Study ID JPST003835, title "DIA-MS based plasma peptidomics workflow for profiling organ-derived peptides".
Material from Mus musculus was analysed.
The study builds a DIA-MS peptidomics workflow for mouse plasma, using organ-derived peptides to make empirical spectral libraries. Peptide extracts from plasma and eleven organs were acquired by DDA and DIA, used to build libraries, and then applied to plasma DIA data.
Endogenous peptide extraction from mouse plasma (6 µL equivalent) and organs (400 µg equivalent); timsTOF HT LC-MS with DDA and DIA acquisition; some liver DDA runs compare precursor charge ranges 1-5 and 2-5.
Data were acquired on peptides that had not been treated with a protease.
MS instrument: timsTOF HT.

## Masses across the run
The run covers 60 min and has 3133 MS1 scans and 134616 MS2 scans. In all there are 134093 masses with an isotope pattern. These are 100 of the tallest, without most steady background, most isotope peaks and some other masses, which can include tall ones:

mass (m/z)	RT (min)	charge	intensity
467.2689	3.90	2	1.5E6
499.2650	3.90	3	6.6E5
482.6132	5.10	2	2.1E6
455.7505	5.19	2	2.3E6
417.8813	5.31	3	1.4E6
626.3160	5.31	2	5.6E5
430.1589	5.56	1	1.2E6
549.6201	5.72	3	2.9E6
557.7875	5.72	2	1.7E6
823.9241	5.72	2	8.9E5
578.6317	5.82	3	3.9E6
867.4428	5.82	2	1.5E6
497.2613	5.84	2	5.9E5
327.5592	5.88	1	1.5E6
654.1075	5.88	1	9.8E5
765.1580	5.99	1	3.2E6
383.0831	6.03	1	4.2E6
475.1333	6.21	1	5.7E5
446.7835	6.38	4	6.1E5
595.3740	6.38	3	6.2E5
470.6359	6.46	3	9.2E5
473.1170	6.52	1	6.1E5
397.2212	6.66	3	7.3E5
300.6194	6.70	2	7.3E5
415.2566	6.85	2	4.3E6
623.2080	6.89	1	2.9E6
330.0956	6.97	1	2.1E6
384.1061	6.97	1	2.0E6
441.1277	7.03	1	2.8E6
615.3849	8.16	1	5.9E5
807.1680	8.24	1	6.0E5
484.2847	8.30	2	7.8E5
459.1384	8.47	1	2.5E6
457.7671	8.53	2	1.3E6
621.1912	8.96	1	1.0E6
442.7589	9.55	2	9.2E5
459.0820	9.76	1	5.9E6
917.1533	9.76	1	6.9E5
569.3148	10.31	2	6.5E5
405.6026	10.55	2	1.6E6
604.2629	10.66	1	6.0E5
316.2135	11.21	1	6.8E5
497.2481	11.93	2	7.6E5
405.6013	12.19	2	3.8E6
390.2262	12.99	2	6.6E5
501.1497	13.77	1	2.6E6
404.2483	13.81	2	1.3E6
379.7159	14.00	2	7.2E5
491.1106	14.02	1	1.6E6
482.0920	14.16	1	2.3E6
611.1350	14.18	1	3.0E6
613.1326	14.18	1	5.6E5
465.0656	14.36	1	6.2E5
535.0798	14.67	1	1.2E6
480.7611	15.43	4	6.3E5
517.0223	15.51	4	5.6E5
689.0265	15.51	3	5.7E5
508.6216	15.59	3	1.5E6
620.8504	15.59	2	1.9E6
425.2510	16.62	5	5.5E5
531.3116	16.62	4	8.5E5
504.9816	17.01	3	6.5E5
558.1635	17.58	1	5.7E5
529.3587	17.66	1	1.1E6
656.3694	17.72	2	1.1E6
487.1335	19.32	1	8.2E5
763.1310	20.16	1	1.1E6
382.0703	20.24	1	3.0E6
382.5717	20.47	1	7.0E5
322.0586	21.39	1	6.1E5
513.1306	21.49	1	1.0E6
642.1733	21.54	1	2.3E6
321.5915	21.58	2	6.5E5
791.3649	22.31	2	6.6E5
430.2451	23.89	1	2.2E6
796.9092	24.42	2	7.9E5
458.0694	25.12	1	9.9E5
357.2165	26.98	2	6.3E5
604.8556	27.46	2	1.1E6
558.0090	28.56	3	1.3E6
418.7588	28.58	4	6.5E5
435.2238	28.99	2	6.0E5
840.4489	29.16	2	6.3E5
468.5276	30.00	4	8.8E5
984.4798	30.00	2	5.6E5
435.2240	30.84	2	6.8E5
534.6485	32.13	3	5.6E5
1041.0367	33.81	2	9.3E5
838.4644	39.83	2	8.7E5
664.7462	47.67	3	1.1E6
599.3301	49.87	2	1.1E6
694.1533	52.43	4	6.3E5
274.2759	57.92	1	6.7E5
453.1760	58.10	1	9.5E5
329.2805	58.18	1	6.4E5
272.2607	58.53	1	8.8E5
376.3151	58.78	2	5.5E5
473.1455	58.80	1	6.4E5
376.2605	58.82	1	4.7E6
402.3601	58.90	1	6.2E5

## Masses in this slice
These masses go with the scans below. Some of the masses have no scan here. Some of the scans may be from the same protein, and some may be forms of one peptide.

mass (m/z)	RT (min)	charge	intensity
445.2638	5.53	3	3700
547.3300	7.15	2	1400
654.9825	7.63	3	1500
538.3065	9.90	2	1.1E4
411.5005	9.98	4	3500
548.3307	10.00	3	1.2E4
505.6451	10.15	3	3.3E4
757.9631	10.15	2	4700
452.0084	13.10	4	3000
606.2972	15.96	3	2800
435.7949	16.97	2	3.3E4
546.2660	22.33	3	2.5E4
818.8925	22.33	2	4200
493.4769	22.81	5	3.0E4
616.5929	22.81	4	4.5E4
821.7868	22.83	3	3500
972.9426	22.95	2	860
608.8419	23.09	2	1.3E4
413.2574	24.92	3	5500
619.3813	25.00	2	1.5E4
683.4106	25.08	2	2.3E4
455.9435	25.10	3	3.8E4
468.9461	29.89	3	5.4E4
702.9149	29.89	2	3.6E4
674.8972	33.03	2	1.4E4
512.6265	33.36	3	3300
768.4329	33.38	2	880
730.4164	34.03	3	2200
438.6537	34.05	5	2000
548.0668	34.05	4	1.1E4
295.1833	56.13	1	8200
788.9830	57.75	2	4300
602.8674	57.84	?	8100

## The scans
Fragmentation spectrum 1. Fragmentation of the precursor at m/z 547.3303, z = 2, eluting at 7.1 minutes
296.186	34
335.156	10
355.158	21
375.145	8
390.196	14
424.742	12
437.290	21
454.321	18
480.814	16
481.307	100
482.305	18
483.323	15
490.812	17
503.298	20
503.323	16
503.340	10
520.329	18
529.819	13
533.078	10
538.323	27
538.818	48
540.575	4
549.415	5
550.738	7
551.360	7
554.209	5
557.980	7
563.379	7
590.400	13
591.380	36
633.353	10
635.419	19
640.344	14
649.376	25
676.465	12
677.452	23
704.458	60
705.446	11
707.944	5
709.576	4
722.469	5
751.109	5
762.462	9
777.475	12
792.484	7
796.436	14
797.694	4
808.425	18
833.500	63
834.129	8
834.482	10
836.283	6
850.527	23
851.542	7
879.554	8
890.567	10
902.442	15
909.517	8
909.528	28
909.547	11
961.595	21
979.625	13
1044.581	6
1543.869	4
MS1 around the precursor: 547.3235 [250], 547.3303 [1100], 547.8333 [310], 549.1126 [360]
Candidate sequences: {"ALIRHLEKN": "99%"}
Source protein: X-ray repair cross-complementing protein 6 (Xrcc6, P23475)
Fragment ions: 390.196 is y3 | 640.344 is y5 | 796.436 is y6 | 909.528 is y7 | 454.321 is b4 | 591.380 is b5 | 296.186 is b5^2 | 704.458 is b6 | 833.500 is b7 | 961.595 is b8 | 481.307 is b8^2 | 503.298 is y8-NH3^2 | 437.290 is b4-NH3 | 563.379 is a5 | 676.465 is a6 | 538.323 is prec-H2O^2 | 538.818 is prec-NH3^2

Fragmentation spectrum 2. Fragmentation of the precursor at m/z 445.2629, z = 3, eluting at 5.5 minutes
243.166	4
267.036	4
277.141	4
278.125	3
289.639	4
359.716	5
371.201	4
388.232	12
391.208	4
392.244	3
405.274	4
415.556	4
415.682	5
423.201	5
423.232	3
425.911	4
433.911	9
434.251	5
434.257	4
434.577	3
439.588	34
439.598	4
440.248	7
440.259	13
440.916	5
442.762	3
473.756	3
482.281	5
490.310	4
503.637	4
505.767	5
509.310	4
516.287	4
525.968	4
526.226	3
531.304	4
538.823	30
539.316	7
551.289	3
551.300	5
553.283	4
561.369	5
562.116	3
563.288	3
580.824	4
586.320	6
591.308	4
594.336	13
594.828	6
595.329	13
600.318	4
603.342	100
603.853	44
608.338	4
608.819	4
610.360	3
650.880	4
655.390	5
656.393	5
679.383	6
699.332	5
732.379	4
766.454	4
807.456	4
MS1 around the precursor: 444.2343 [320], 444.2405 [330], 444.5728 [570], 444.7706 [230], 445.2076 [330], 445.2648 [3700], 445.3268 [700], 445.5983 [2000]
Candidate sequences: {"KELRQKYNVR": "99%"}
Source protein: Large ribosomal subunit protein uL24 (Rpl26, P61255)
Fragment ions: 388.232 is y3 | 551.289 is y4 | 679.383 is y5 | 807.456 is y6 | 482.281 is y7^2 | 538.823 is y8^2 | 603.342 is y9^2 | 655.390 is b5 | 392.244 is b6^2 | 371.201 is y3-NH3 | 473.756 is y7-NH3^2 | 594.336 is y9-H2O^2 | 594.828 is y9-NH3^2 | 509.310 is b4-H2O | 766.454 is b6-NH3 | 439.588 is prec-NH3^3

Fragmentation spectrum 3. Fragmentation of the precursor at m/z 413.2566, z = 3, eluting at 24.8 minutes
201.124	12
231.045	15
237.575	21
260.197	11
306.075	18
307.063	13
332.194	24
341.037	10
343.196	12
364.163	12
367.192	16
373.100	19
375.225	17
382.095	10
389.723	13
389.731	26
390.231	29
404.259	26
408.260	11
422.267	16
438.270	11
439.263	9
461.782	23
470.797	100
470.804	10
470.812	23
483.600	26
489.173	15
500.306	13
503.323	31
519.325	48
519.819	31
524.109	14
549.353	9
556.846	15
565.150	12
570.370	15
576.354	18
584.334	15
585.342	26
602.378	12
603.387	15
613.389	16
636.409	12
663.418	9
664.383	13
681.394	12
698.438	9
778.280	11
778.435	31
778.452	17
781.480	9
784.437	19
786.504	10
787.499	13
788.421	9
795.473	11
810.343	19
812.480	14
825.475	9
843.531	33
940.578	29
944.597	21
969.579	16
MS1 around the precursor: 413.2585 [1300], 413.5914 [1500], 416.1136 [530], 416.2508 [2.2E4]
Candidate sequences: {"SLPPGLAVKDLK": "99%"}
Source protein: Large ribosomal subunit protein eL38 (Rpl38, Q9JJI8)
Fragment ions: 260.197 is y2 | 375.225 is y3 | 503.323 is y4 | 602.378 is y5 | 786.504 is y7 | 843.531 is y8 | 422.267 is y8^2 | 940.578 is y9 | 470.797 is y9^2 | 519.325 is y10^2 | 201.124 is b2 | 461.782 is y9-H2O^2 | 343.196 is int(VKD) | 438.270 is int(PGLAV)

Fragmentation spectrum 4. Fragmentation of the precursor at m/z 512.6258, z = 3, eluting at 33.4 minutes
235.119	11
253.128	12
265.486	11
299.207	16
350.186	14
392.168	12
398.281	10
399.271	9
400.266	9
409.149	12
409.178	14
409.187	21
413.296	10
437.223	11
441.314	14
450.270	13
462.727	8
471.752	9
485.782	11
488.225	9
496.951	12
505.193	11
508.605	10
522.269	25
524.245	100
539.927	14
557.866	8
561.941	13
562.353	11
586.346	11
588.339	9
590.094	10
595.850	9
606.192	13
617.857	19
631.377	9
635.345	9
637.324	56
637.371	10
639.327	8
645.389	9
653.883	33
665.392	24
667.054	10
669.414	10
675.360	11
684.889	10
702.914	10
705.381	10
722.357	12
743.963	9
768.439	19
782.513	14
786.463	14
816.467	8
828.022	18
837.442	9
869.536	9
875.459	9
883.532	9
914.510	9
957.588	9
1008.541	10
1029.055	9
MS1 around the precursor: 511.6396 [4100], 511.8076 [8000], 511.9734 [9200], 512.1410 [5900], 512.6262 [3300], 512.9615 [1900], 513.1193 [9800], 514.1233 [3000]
Candidate sequences: {"MVAKVGISLLSSPHP": "99%"}
Source protein: Transmembrane protein 14C (Tmem14c, Q9CQN6)
Fragment ions: 253.128 is y2 | 350.186 is y3 | 524.245 is y5 | 637.324 is y6 | 837.442 is y8 | 617.857 is y12^2 | 702.914 is y14^2 | 586.346 is b6 | 786.463 is b8 | 450.270 is b9^2 | 235.119 is y2-H2O | 768.439 is b8-H2O | 299.207 is int(VAK)

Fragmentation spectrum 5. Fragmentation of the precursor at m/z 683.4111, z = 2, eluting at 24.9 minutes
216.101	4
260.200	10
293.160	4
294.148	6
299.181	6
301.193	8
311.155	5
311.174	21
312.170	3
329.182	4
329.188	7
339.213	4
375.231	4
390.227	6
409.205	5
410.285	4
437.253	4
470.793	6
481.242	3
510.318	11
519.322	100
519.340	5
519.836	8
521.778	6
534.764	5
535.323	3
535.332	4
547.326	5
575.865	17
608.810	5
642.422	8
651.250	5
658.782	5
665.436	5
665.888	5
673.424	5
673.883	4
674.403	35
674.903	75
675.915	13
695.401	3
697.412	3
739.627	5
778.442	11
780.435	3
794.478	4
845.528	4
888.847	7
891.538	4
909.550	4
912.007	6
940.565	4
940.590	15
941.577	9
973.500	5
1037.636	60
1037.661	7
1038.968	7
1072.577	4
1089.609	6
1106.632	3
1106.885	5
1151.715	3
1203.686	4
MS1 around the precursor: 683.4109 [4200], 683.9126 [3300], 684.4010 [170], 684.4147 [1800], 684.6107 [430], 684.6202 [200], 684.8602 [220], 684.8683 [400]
Relative to scan 3, the neutral mass is about 128.06 Da heavier. Recurring here: that scan's y2, y3, y9, y9^2 and y10^2. Moved by the same mass: scan 3's b2 to 329.182 (b3 here).
Candidate sequences: {"QSLPPGLAVKDLK": "99%"}
Source protein: Large ribosomal subunit protein eL38 (Rpl38, Q9JJI8)
Fragment ions: 260.200 is y2 | 375.231 is y3 | 673.424 is y6 | 940.590 is y9 | 470.793 is y9^2 | 1037.636 is y10 | 519.322 is y10^2 | 575.865 is y11^2 | 216.101 is b2 | 329.182 is b3 | 1106.632 is b11 | 510.318 is y10-H2O^2 | 311.174 is b3-H2O | 409.205 is b4-NH3 | 1089.609 is b11-NH3 | 674.403 is prec-H2O^2 | 674.903 is prec-NH3^2 | 535.323 is int(PPGLAV)

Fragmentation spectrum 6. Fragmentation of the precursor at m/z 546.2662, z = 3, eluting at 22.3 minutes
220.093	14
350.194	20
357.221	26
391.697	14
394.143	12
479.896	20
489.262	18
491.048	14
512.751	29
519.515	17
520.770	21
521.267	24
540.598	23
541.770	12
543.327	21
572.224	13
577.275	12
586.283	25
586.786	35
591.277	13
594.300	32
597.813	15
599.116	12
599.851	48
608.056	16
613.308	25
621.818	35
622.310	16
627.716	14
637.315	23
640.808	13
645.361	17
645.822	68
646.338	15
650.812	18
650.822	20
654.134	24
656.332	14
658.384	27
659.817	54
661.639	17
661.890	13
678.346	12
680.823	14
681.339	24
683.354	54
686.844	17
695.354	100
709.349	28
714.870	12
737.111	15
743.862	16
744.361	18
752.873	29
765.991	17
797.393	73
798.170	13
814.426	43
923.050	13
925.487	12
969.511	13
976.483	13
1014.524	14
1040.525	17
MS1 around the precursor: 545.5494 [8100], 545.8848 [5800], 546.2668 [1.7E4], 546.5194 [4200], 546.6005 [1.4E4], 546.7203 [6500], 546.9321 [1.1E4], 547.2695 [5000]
Candidate sequences: {"SLRYYNKDMFVSN": "99%"}
Source protein: 11-beta-hydroxysteroid dehydrogenase 1 (Hsd11b1, P50172)
Fragment ions: 220.093 is y2 | 357.221 is b3 | 683.354 is b5 | 797.393 is b6 | 925.487 is b7 | 1040.525 is b8 | 520.770 is b8^2 | 586.283 is b9^2 | 659.817 is b10^2 | 709.349 is b11^2 | 752.873 is b12^2 | 577.275 is b9-H2O^2 | 650.812 is b10-H2O^2 | 743.862 is b12-H2O^2 | 744.361 is b12-NH3^2 | 540.598 is prec-NH3^3 | 394.143 is int(DMF) | 521.267 is b8^2 isotope | 586.786 is b9^2 isotope

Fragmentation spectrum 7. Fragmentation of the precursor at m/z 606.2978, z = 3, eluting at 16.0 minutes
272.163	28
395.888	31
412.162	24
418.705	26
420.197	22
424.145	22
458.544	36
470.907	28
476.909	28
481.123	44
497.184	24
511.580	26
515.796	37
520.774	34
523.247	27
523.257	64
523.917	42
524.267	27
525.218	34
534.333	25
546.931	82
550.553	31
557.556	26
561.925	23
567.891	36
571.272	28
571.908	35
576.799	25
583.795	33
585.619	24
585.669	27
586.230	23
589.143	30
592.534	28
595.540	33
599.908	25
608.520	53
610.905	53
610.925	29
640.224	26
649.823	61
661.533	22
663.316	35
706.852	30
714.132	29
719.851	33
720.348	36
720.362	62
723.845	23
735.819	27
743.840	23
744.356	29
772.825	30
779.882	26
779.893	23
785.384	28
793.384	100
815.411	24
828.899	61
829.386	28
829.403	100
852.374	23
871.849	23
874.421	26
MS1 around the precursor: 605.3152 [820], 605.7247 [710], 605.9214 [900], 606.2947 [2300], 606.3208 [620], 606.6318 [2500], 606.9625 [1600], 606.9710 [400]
Candidate sequences: {"VHKSFVEVNEEGTEAAA": "90%"}
Source protein: Leukocyte elastase inhibitor A (Serpinb1a, Q9D154)
Fragment ions: 520.774 is b9^2 | 649.823 is b11^2 | 793.384 is b14^2 | 828.899 is b15^2 | 576.799 is b10-NH3^2 | 719.851 is b13-H2O^2 | 720.348 is b13-NH3^2 | 829.403 is b15^2 isotope

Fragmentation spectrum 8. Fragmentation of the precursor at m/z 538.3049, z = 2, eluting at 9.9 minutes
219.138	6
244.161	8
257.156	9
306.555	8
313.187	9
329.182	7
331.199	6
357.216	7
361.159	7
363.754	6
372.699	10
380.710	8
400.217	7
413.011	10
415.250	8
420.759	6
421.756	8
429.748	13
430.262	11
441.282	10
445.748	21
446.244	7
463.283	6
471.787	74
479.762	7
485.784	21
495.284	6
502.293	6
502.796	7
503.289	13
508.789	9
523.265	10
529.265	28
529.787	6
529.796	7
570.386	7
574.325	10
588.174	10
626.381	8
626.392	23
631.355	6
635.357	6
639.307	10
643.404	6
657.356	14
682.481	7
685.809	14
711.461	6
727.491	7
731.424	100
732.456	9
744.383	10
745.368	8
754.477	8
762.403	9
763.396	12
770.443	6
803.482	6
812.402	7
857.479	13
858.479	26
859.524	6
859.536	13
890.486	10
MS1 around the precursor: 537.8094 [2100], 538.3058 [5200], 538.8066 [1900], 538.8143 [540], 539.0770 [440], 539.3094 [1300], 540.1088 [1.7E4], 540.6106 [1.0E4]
Candidate sequences: {"SEKPSKSLLS": "99%"}
Source protein: Zinc finger RNA-binding protein (Zfr, O88532)
Fragment ions: 219.138 is y2 | 731.424 is y7 | 859.524 is y8 | 430.262 is y8^2 | 529.265 is b5 | 657.356 is b6 | 329.182 is b6^2 | 744.383 is b7 | 372.699 is b7^2 | 857.479 is b8 | 485.784 is b9^2 | 357.216 is y7-H2O^2 | 421.756 is y8-NH3^2 | 529.787 is prec-NH3^2 | 313.187 is int(KPS) | 400.217 is int(PSKS) | 441.282 is int(KPSK)

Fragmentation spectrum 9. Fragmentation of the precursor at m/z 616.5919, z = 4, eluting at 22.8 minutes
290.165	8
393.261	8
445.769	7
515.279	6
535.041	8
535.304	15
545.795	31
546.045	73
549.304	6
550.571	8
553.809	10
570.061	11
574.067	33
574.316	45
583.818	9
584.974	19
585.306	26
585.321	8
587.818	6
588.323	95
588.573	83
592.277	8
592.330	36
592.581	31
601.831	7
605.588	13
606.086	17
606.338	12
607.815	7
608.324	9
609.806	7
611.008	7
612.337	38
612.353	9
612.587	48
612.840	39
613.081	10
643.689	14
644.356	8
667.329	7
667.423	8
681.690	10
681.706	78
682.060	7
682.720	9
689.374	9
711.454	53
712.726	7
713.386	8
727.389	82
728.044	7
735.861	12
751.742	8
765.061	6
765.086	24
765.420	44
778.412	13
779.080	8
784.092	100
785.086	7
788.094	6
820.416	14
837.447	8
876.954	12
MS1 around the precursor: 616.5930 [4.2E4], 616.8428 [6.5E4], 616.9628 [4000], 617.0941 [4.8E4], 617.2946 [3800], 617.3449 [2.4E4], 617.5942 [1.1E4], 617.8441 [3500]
Candidate sequences: {"LGLHNVRQTSMFPRDPKRLTP": "90%"}
Source protein: Aspartate--tRNA ligase, cytoplasmic (Dars1, Q922B2)
Fragment ions: 711.454 is y6 | 837.447 is y14^2 | 643.689 is y16^3 | 681.706 is y17^3 | 727.389 is y18^3 | 545.795 is y18^4 | 765.086 is y19^3 | 574.067 is y19^4 | 784.092 is y20^3 | 588.323 is y20^4 | 535.304 is b5 | 553.809 is b10^2 | 876.954 is b15^2 | 584.974 is b15^3 | 612.337 is prec-NH3^4 | 546.045 is y18^4 isotope | 574.316 is y19^4 isotope | 585.306 is b15^3 isotope | 588.573 is y20^4 isotope | 612.587 is prec-NH3^4 isotope | 612.840 is prec-NH3^4 2nd isotope | 765.420 is y19^3 isotope

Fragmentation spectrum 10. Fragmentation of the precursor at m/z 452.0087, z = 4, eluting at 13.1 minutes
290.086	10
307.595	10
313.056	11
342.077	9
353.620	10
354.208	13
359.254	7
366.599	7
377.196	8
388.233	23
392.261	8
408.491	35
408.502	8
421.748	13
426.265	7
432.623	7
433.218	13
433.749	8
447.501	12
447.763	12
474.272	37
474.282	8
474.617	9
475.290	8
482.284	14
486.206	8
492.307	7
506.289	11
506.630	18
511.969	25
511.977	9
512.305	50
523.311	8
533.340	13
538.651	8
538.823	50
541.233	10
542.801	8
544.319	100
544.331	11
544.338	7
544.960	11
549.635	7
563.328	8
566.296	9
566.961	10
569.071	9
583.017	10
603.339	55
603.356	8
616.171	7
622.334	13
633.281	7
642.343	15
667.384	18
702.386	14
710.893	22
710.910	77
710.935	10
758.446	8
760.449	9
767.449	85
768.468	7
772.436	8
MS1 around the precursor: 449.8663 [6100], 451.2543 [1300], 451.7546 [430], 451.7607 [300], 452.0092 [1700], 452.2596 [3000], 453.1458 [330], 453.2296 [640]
Compared with scan 2, this peptide measures about 471.24 Da heavier. Recurring here: scan 2's y3, y7^2, y8^2 and y9^2.
Candidate sequences: {"SSPLSKELRQKYNVR": "99%"}
Source protein: Large ribosomal subunit protein uL24 (Rpl26, P61255)
Fragment ions: 388.233 is y3 | 482.284 is y7^2 | 538.823 is y8^2 | 603.339 is y9^2 | 667.384 is y10^2 | 710.910 is y11^2 | 474.272 is y11^3 | 767.449 is y12^2 | 511.969 is y12^3 | 544.319 is y13^3 | 408.491 is y13^4 | 702.386 is y11-NH3^2 | 758.446 is y12-H2O^2 | 447.501 is prec-H2O^4

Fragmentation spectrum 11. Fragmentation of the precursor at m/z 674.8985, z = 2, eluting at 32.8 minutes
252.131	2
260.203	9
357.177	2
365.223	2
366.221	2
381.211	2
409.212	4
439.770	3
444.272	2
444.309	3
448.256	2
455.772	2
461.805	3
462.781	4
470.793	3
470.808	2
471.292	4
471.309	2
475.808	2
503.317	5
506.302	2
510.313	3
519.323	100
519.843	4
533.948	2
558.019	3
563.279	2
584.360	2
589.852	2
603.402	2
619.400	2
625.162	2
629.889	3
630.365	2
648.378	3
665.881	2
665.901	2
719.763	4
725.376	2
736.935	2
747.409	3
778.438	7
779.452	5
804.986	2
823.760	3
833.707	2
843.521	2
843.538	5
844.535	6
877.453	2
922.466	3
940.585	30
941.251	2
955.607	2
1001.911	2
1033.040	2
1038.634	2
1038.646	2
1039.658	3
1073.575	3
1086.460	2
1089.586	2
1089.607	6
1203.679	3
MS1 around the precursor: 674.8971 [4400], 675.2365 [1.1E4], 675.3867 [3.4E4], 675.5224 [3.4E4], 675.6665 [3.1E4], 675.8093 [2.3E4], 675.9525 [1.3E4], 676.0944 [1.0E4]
Against scan 5, the neutral mass is about 17.03 Da lighter. Recurring here: that scan's y9, y9^2 and y10^2. Shifted by that mass: that scan's b11 to 1089.586.
Candidate sequences: {"[Gln->pyro-Glu]-QSLPPGLAVKDLK": "99%"}
Source protein: Large ribosomal subunit protein eL38 (Rpl38, Q9JJI8)
Fragment ions: 503.317 is y4 | 843.538 is y8 | 940.585 is y9 | 470.793 is y9^2 | 519.323 is y10^2 | 409.212 is b4 | 563.279 is b6 | 747.409 is b8 | 1089.586 is b11 | 510.313 is y10-H2O^2 | 665.881 is prec-H2O^2

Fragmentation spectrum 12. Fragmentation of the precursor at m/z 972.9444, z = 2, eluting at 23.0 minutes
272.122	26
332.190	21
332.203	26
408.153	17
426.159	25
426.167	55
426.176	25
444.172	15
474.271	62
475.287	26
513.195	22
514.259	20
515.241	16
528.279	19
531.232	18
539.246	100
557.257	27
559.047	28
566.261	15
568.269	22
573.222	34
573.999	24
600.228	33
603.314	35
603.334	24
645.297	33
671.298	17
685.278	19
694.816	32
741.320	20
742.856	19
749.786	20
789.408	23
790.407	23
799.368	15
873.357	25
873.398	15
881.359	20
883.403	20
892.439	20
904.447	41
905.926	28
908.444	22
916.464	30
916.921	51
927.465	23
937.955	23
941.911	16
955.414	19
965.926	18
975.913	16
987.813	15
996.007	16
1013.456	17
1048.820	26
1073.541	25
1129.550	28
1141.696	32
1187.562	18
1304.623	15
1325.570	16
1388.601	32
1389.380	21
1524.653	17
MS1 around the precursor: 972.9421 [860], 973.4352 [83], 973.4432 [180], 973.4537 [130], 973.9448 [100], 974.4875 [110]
Candidate sequences: {"[Acetyl]-AENSLSDGGPADSVEAAKNA": "90%"}
Source protein: Nucleosome assembly protein 1-like 4 (Nap1l4, Q78ZA7)
Fragment ions: 332.190 is y3 | 474.271 is y5 | 603.314 is y6 | 789.408 is y8 | 904.447 is y9 | 1129.550 is y12 | 694.816 is y15^2 | 444.172 is b4 | 557.257 is b5 | 873.357 is b9 | 742.856 is y16-NH3^2 | 426.159 is b4-H2O | 539.246 is b5-H2O | 1524.653 is b16-H2O | 272.122 is int(EAA) | 790.407 is y8 isotope

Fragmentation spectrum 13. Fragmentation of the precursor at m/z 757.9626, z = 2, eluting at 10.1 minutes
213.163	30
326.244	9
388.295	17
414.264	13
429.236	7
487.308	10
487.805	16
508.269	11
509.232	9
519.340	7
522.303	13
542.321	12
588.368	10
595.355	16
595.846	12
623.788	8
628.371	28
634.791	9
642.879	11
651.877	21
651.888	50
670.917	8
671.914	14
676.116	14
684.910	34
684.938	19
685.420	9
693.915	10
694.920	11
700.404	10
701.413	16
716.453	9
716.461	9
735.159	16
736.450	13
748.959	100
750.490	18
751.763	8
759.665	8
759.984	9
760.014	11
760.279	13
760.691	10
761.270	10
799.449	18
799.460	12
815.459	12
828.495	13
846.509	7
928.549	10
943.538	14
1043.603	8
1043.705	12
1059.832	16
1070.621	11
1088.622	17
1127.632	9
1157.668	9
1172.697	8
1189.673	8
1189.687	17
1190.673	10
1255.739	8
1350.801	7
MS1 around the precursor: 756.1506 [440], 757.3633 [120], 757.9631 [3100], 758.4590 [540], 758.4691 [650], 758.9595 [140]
Candidate sequences: {"LVITDKEKAEKLK": "99%"}
Source protein: Large ribosomal subunit protein eL38 (Rpl38, Q9JJI8)
Fragment ions: 388.295 is y3 | 588.368 is y5 | 716.461 is y6 | 487.308 is y8^2 | 1088.622 is y9 | 1189.673 is y10 | 595.355 is y10^2 | 651.888 is y11^2 | 701.413 is y12^2 | 213.163 is b2 | 326.244 is b3 | 542.321 is b5 | 799.460 is b7 | 1127.632 is b10 | 1255.739 is b11 | 628.371 is b11^2 | 684.910 is b12^2 | 828.495 is y7-NH3 | 1070.621 is y9-H2O | 642.879 is y11-H2O^2 | 1350.801 is b12-H2O | 748.959 is prec-H2O^2 | 429.236 is int(VITD) | 1190.673 is y10 isotope

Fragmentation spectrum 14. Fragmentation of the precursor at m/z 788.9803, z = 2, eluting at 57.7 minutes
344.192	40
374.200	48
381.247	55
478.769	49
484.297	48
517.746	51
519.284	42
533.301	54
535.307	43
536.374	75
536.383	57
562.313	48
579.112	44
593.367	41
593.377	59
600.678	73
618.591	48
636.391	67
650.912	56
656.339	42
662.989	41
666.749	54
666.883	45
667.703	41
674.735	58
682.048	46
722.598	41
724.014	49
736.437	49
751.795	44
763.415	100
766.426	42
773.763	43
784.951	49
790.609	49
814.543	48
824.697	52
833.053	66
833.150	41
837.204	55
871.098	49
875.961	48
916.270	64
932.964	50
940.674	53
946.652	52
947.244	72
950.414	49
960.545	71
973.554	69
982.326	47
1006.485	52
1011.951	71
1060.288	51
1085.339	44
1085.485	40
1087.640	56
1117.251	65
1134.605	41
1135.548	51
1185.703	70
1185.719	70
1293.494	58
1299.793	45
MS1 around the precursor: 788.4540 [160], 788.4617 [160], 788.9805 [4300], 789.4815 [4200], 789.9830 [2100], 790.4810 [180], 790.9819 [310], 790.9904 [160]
Candidate sequences: {"MKNYLLPILVLFL": "90%"}
Source protein: 11-beta-hydroxysteroid dehydrogenase 1 (Hsd11b1, P50172)
Fragment ions: 814.543 is y7 | 763.415 is b6 | 973.554 is b8 | 1185.703 is b10 | 478.769 is b8-NH3^2 | 535.307 is b9-NH3^2

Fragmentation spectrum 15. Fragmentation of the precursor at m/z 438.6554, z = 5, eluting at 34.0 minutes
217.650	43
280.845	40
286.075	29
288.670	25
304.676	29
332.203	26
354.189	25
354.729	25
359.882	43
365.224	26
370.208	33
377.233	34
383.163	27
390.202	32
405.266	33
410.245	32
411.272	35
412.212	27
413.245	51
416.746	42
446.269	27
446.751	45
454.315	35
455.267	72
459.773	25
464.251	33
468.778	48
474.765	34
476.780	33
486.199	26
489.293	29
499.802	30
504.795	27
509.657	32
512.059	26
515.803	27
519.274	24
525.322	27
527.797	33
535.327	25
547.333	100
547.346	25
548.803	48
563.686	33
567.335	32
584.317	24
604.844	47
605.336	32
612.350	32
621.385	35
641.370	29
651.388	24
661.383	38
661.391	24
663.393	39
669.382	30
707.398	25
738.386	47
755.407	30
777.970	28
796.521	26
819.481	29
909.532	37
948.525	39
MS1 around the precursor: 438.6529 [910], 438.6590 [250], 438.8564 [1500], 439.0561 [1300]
Candidate sequences: {"SGPKKQELLDALIRHLEKN": "90%"}
Source protein: X-ray repair cross-complementing protein 6 (Xrcc6, P23475)
Fragment ions: 390.202 is y3 | 909.532 is y7 | 455.267 is y7^2 | 547.333 is y9^2 | 365.224 is y9^3 | 604.844 is y10^2 | 661.383 is y11^2 | 370.208 is b4 | 755.407 is b7 | 548.803 is b10^2 | 584.317 is b11^2 | 446.269 is y7-H2O^2 | 446.751 is y7-NH3^2 | 304.676 is b6-H2O^2 | 738.386 is b7-NH3 | 411.272 is int(GPKK) | 454.315 is int(ALIR)

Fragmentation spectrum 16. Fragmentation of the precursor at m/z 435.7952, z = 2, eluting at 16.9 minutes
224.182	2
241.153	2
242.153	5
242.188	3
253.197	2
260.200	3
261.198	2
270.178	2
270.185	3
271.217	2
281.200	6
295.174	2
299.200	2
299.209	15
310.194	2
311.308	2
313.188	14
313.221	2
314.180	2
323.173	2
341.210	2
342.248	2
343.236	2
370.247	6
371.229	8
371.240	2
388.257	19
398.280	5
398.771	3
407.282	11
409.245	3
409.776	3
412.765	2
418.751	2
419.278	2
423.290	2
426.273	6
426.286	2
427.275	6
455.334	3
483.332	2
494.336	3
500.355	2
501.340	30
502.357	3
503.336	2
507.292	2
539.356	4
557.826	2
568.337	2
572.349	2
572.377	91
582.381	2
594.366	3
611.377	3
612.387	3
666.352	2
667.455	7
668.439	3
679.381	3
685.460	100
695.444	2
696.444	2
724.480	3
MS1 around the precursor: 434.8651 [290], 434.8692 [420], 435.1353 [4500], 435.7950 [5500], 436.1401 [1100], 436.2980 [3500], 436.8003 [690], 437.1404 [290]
Candidate sequences: {"GKIALQLK": "99%"}
Source protein: CXXC motif containing zinc binding protein (Czib, Q8BHG2)
Fragment ions: 260.200 is y2 | 388.257 is y3 | 501.340 is y4 | 572.377 is y5 | 685.460 is y6 | 343.236 is y6^2 | 407.282 is y7^2 | 299.209 is b3 | 370.247 is b4 | 483.332 is b5 | 724.480 is b7 | 242.188 is y2-H2O | 371.229 is y3-NH3 | 668.439 is y6-NH3 | 398.771 is y7-NH3^2 | 281.200 is b3-H2O | 594.366 is b6-NH3 | 271.217 is a3 | 342.248 is a4 | 455.334 is a5 | 427.275 is prec-NH3^2 | 242.153 is int(LQ) | 313.188 is int(ALQ) | 426.273 is int(IALQ)

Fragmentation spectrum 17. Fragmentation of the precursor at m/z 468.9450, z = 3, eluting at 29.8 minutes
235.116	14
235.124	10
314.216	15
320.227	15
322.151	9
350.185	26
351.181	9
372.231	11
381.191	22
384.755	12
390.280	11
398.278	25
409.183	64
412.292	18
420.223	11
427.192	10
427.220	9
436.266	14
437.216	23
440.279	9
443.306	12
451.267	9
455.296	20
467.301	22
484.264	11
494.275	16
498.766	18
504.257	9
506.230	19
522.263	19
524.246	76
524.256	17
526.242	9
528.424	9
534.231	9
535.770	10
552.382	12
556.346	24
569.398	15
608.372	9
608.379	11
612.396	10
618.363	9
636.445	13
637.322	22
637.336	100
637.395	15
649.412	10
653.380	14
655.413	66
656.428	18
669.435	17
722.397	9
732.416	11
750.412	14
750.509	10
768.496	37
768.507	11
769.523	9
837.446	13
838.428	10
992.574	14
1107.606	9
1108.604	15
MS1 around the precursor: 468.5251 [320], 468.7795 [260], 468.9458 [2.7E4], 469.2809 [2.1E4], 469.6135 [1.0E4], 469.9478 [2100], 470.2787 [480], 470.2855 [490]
Against scan 4, this peptide measures about 131.04 Da lighter. Recurring here: scan 4's y3, y5, y6 and y8. Moved by the same mass, divided by the ion's charge: scan 4's b6 to 455.296 (b5 here), b8 to 655.413 (b7 here), b9^2 to 384.755 (b8^2 here).
Candidate sequences: {"VAKVGISLLSSPHP": "99%"}
Source protein: Transmembrane protein 14C (Tmem14c, Q9CQN6)
Fragment ions: 350.185 is y3 | 437.216 is y4 | 524.246 is y5 | 637.336 is y6 | 750.412 is y7 | 837.446 is y8 | 653.380 is y13^2 | 398.278 is b4 | 455.296 is b5 | 655.413 is b7 | 768.496 is b8 | 384.755 is b8^2 | 506.230 is y5-H2O | 732.416 is y7-H2O | 637.395 is b7-H2O | 322.151 is int(SPH) | 409.183 is int(SSPH)

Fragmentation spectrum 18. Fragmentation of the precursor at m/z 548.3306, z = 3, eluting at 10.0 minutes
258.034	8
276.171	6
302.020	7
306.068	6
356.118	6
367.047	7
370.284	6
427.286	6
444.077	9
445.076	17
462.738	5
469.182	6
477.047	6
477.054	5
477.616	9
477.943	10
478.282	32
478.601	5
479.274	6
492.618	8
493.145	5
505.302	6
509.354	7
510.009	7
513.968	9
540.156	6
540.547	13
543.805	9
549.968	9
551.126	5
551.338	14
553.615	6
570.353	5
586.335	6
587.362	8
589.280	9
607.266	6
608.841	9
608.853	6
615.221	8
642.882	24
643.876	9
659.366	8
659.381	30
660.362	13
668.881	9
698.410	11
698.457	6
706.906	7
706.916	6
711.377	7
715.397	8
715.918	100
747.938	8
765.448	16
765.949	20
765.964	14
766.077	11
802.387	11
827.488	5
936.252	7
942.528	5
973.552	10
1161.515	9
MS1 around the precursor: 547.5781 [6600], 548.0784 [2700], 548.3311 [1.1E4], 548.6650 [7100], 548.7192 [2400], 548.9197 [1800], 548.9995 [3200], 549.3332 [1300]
Against scan 13, this peptide measures about 128.06 Da heavier. Moved by the same mass, divided by the ion's charge: that scan's y8^2 to 551.338 (y9^2 here), y11^2 to 715.918 (y12^2 here), y12^2 to 765.448 (y13^2 here).
Candidate sequences: {"LVITDKEKAEKLKQ": "90%"}
Source protein: Large ribosomal subunit protein eL38 (Rpl38, Q9JJI8)
Fragment ions: 973.552 is y8 | 551.338 is y9^2 | 608.853 is y10^2 | 659.366 is y11^2 | 715.918 is y12^2 | 765.448 is y13^2 | 427.286 is b4 | 698.410 is y6-H2O | 827.488 is y7-NH3 | 478.282 is y8-H2O^2 | 706.906 is y12-H2O^2 | 370.284 is int(KLK) | 765.949 is y13^2 isotope

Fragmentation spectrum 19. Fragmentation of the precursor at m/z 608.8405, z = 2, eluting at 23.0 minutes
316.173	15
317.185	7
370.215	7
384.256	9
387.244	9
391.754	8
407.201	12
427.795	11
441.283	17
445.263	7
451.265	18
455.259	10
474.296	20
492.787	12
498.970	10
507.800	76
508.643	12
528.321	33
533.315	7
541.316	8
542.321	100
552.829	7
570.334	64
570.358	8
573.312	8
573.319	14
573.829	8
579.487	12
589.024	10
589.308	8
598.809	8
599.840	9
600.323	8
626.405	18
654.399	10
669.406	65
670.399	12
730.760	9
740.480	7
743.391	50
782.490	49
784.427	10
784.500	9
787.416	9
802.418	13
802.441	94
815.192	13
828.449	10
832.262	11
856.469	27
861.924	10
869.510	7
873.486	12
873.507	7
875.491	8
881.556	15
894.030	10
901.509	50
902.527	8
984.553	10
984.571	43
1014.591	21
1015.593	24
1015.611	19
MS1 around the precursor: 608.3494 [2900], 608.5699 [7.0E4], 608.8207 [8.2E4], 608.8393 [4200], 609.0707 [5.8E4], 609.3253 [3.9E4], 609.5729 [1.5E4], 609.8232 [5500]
Candidate sequences: {"AMLVGRDLKVD": "99%"}
Source protein: Leukotriene A-4 hydrolase (Lta4h, P24527)
Fragment ions: 474.296 is y4 | 589.308 is y5 | 802.441 is y7 | 901.509 is y8 | 451.265 is y8^2 | 1014.591 is y9 | 507.800 is y9^2 | 573.319 is y10^2 | 316.173 is b3 | 743.391 is b7 | 856.469 is b8 | 984.571 is b9 | 492.787 is b9^2 | 542.321 is b10^2 | 784.427 is y7-H2O | 533.315 is b10-H2O^2 | 599.840 is prec-H2O^2 | 600.323 is prec-NH3^2 | 1015.593 is y9 isotope

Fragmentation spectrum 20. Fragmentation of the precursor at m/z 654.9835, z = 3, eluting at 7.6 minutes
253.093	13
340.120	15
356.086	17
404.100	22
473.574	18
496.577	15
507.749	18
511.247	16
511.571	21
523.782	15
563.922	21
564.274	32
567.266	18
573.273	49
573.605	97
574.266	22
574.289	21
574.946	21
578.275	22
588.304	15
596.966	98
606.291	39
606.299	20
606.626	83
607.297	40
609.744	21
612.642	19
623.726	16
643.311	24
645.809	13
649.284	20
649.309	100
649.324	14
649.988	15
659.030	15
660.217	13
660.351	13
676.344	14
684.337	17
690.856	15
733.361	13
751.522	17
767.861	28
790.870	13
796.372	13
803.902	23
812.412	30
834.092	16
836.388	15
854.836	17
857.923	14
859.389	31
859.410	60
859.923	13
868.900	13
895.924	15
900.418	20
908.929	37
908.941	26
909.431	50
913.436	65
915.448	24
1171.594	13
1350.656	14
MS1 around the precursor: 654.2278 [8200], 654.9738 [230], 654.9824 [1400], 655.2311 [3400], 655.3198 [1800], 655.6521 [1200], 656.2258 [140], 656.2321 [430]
Candidate sequences: {"HDSPETSPIRSTHSGQVQ": "90%"}
Source protein: Carboxylic ester hydrolase (Ces2g, E9PV38)
Fragment ions: 812.412 is y15^2 | 913.436 is y17^2 | 253.093 is b2 | 340.120 is b3 | 859.389 is b16^2 | 908.929 is b17^2 | 690.856 is y13-NH3^2 | 803.902 is y15-NH3^2 | 645.809 is b12-H2O^2 | 900.418 is b17-NH3^2 | 649.309 is prec-NH3^3 | 909.431 is b17^2 isotope

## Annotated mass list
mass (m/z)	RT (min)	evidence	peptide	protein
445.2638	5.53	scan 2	KELRQKYNVR	Rpl26
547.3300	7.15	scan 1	ALIRHLEKN	Xrcc6
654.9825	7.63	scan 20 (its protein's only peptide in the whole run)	HDSPETSPIRSTHSGQVQ	Ces2g (rests on one peptide)
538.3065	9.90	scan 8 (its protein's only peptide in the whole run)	SEKPSKSLLS	Zfr (rests on one peptide)
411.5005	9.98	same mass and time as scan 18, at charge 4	LVITDKEKAEKLKQ	Rpl38
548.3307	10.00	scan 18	LVITDKEKAEKLKQ	Rpl38
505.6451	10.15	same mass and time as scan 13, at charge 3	LVITDKEKAEKLK	Rpl38
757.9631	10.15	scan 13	LVITDKEKAEKLK	Rpl38
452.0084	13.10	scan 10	SSPLSKELRQKYNVR	Rpl26
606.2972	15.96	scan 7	VHKSFVEVNEEGTEAAA	Serpinb1a
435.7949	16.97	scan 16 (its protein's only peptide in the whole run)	GKIALQLK	Czib (rests on one peptide)
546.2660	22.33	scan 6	SLRYYNKDMFVSN	Hsd11b1
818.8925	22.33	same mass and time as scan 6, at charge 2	SLRYYNKDMFVSN	Hsd11b1
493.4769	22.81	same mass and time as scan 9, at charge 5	LGLHNVRQTSMFPRDPKRLTP	Dars1
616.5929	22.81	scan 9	LGLHNVRQTSMFPRDPKRLTP	Dars1
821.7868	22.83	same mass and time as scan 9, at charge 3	LGLHNVRQTSMFPRDPKRLTP	Dars1
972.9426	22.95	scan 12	[Acetyl]-AENSLSDGGPADSVEAAKNA	Nap1l4
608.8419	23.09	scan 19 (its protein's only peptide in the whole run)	AMLVGRDLKVD	Lta4h (rests on one peptide)
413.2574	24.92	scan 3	SLPPGLAVKDLK	Rpl38
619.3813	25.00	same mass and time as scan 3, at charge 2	SLPPGLAVKDLK	Rpl38
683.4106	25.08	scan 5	QSLPPGLAVKDLK	Rpl38
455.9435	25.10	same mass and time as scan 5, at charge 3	QSLPPGLAVKDLK	Rpl38
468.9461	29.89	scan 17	VAKVGISLLSSPHP	Tmem14c
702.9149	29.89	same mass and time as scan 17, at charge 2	VAKVGISLLSSPHP	Tmem14c
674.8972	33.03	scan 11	[Gln->pyro-Glu]-QSLPPGLAVKDLK	Rpl38
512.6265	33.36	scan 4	MVAKVGISLLSSPHP	Tmem14c
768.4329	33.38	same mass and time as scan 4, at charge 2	MVAKVGISLLSSPHP	Tmem14c
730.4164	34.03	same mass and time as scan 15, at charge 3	SGPKKQELLDALIRHLEKN	Xrcc6
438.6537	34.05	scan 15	SGPKKQELLDALIRHLEKN	Xrcc6
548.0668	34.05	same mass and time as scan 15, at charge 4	SGPKKQELLDALIRHLEKN	Xrcc6
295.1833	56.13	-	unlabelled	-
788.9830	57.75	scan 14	MKNYLLPILVLFL	Hsd11b1
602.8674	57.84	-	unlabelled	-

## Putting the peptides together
- Scans 1 and 15: 2 peptides of X-ray repair cross-complementing protein 6 (Xrcc6, P23475). These scans cover residues 590-608 of its 608 residues.
- Scans 2 and 10: 2 peptides of Large ribosomal subunit protein uL24 (Rpl26, P61255). These scans cover residues 31-45 of its 145 residues.
- Scans 3, 5, 11, 13 and 18: 4 peptides of Large ribosomal subunit protein eL38 (Rpl38, Q9JJI8). These scans cover residues 45-70 of its 70 residues.
- Scans 4 and 17: 2 peptides of Transmembrane protein 14C (Tmem14c, Q9CQN6). These scans cover residues 100-114 of its 114 residues.
- Scans 6 and 14: 2 peptides of 11-beta-hydroxysteroid dehydrogenase 1 (Hsd11b1, P50172). These scans cover residues 4-16 and 280-292 of its 292 residues.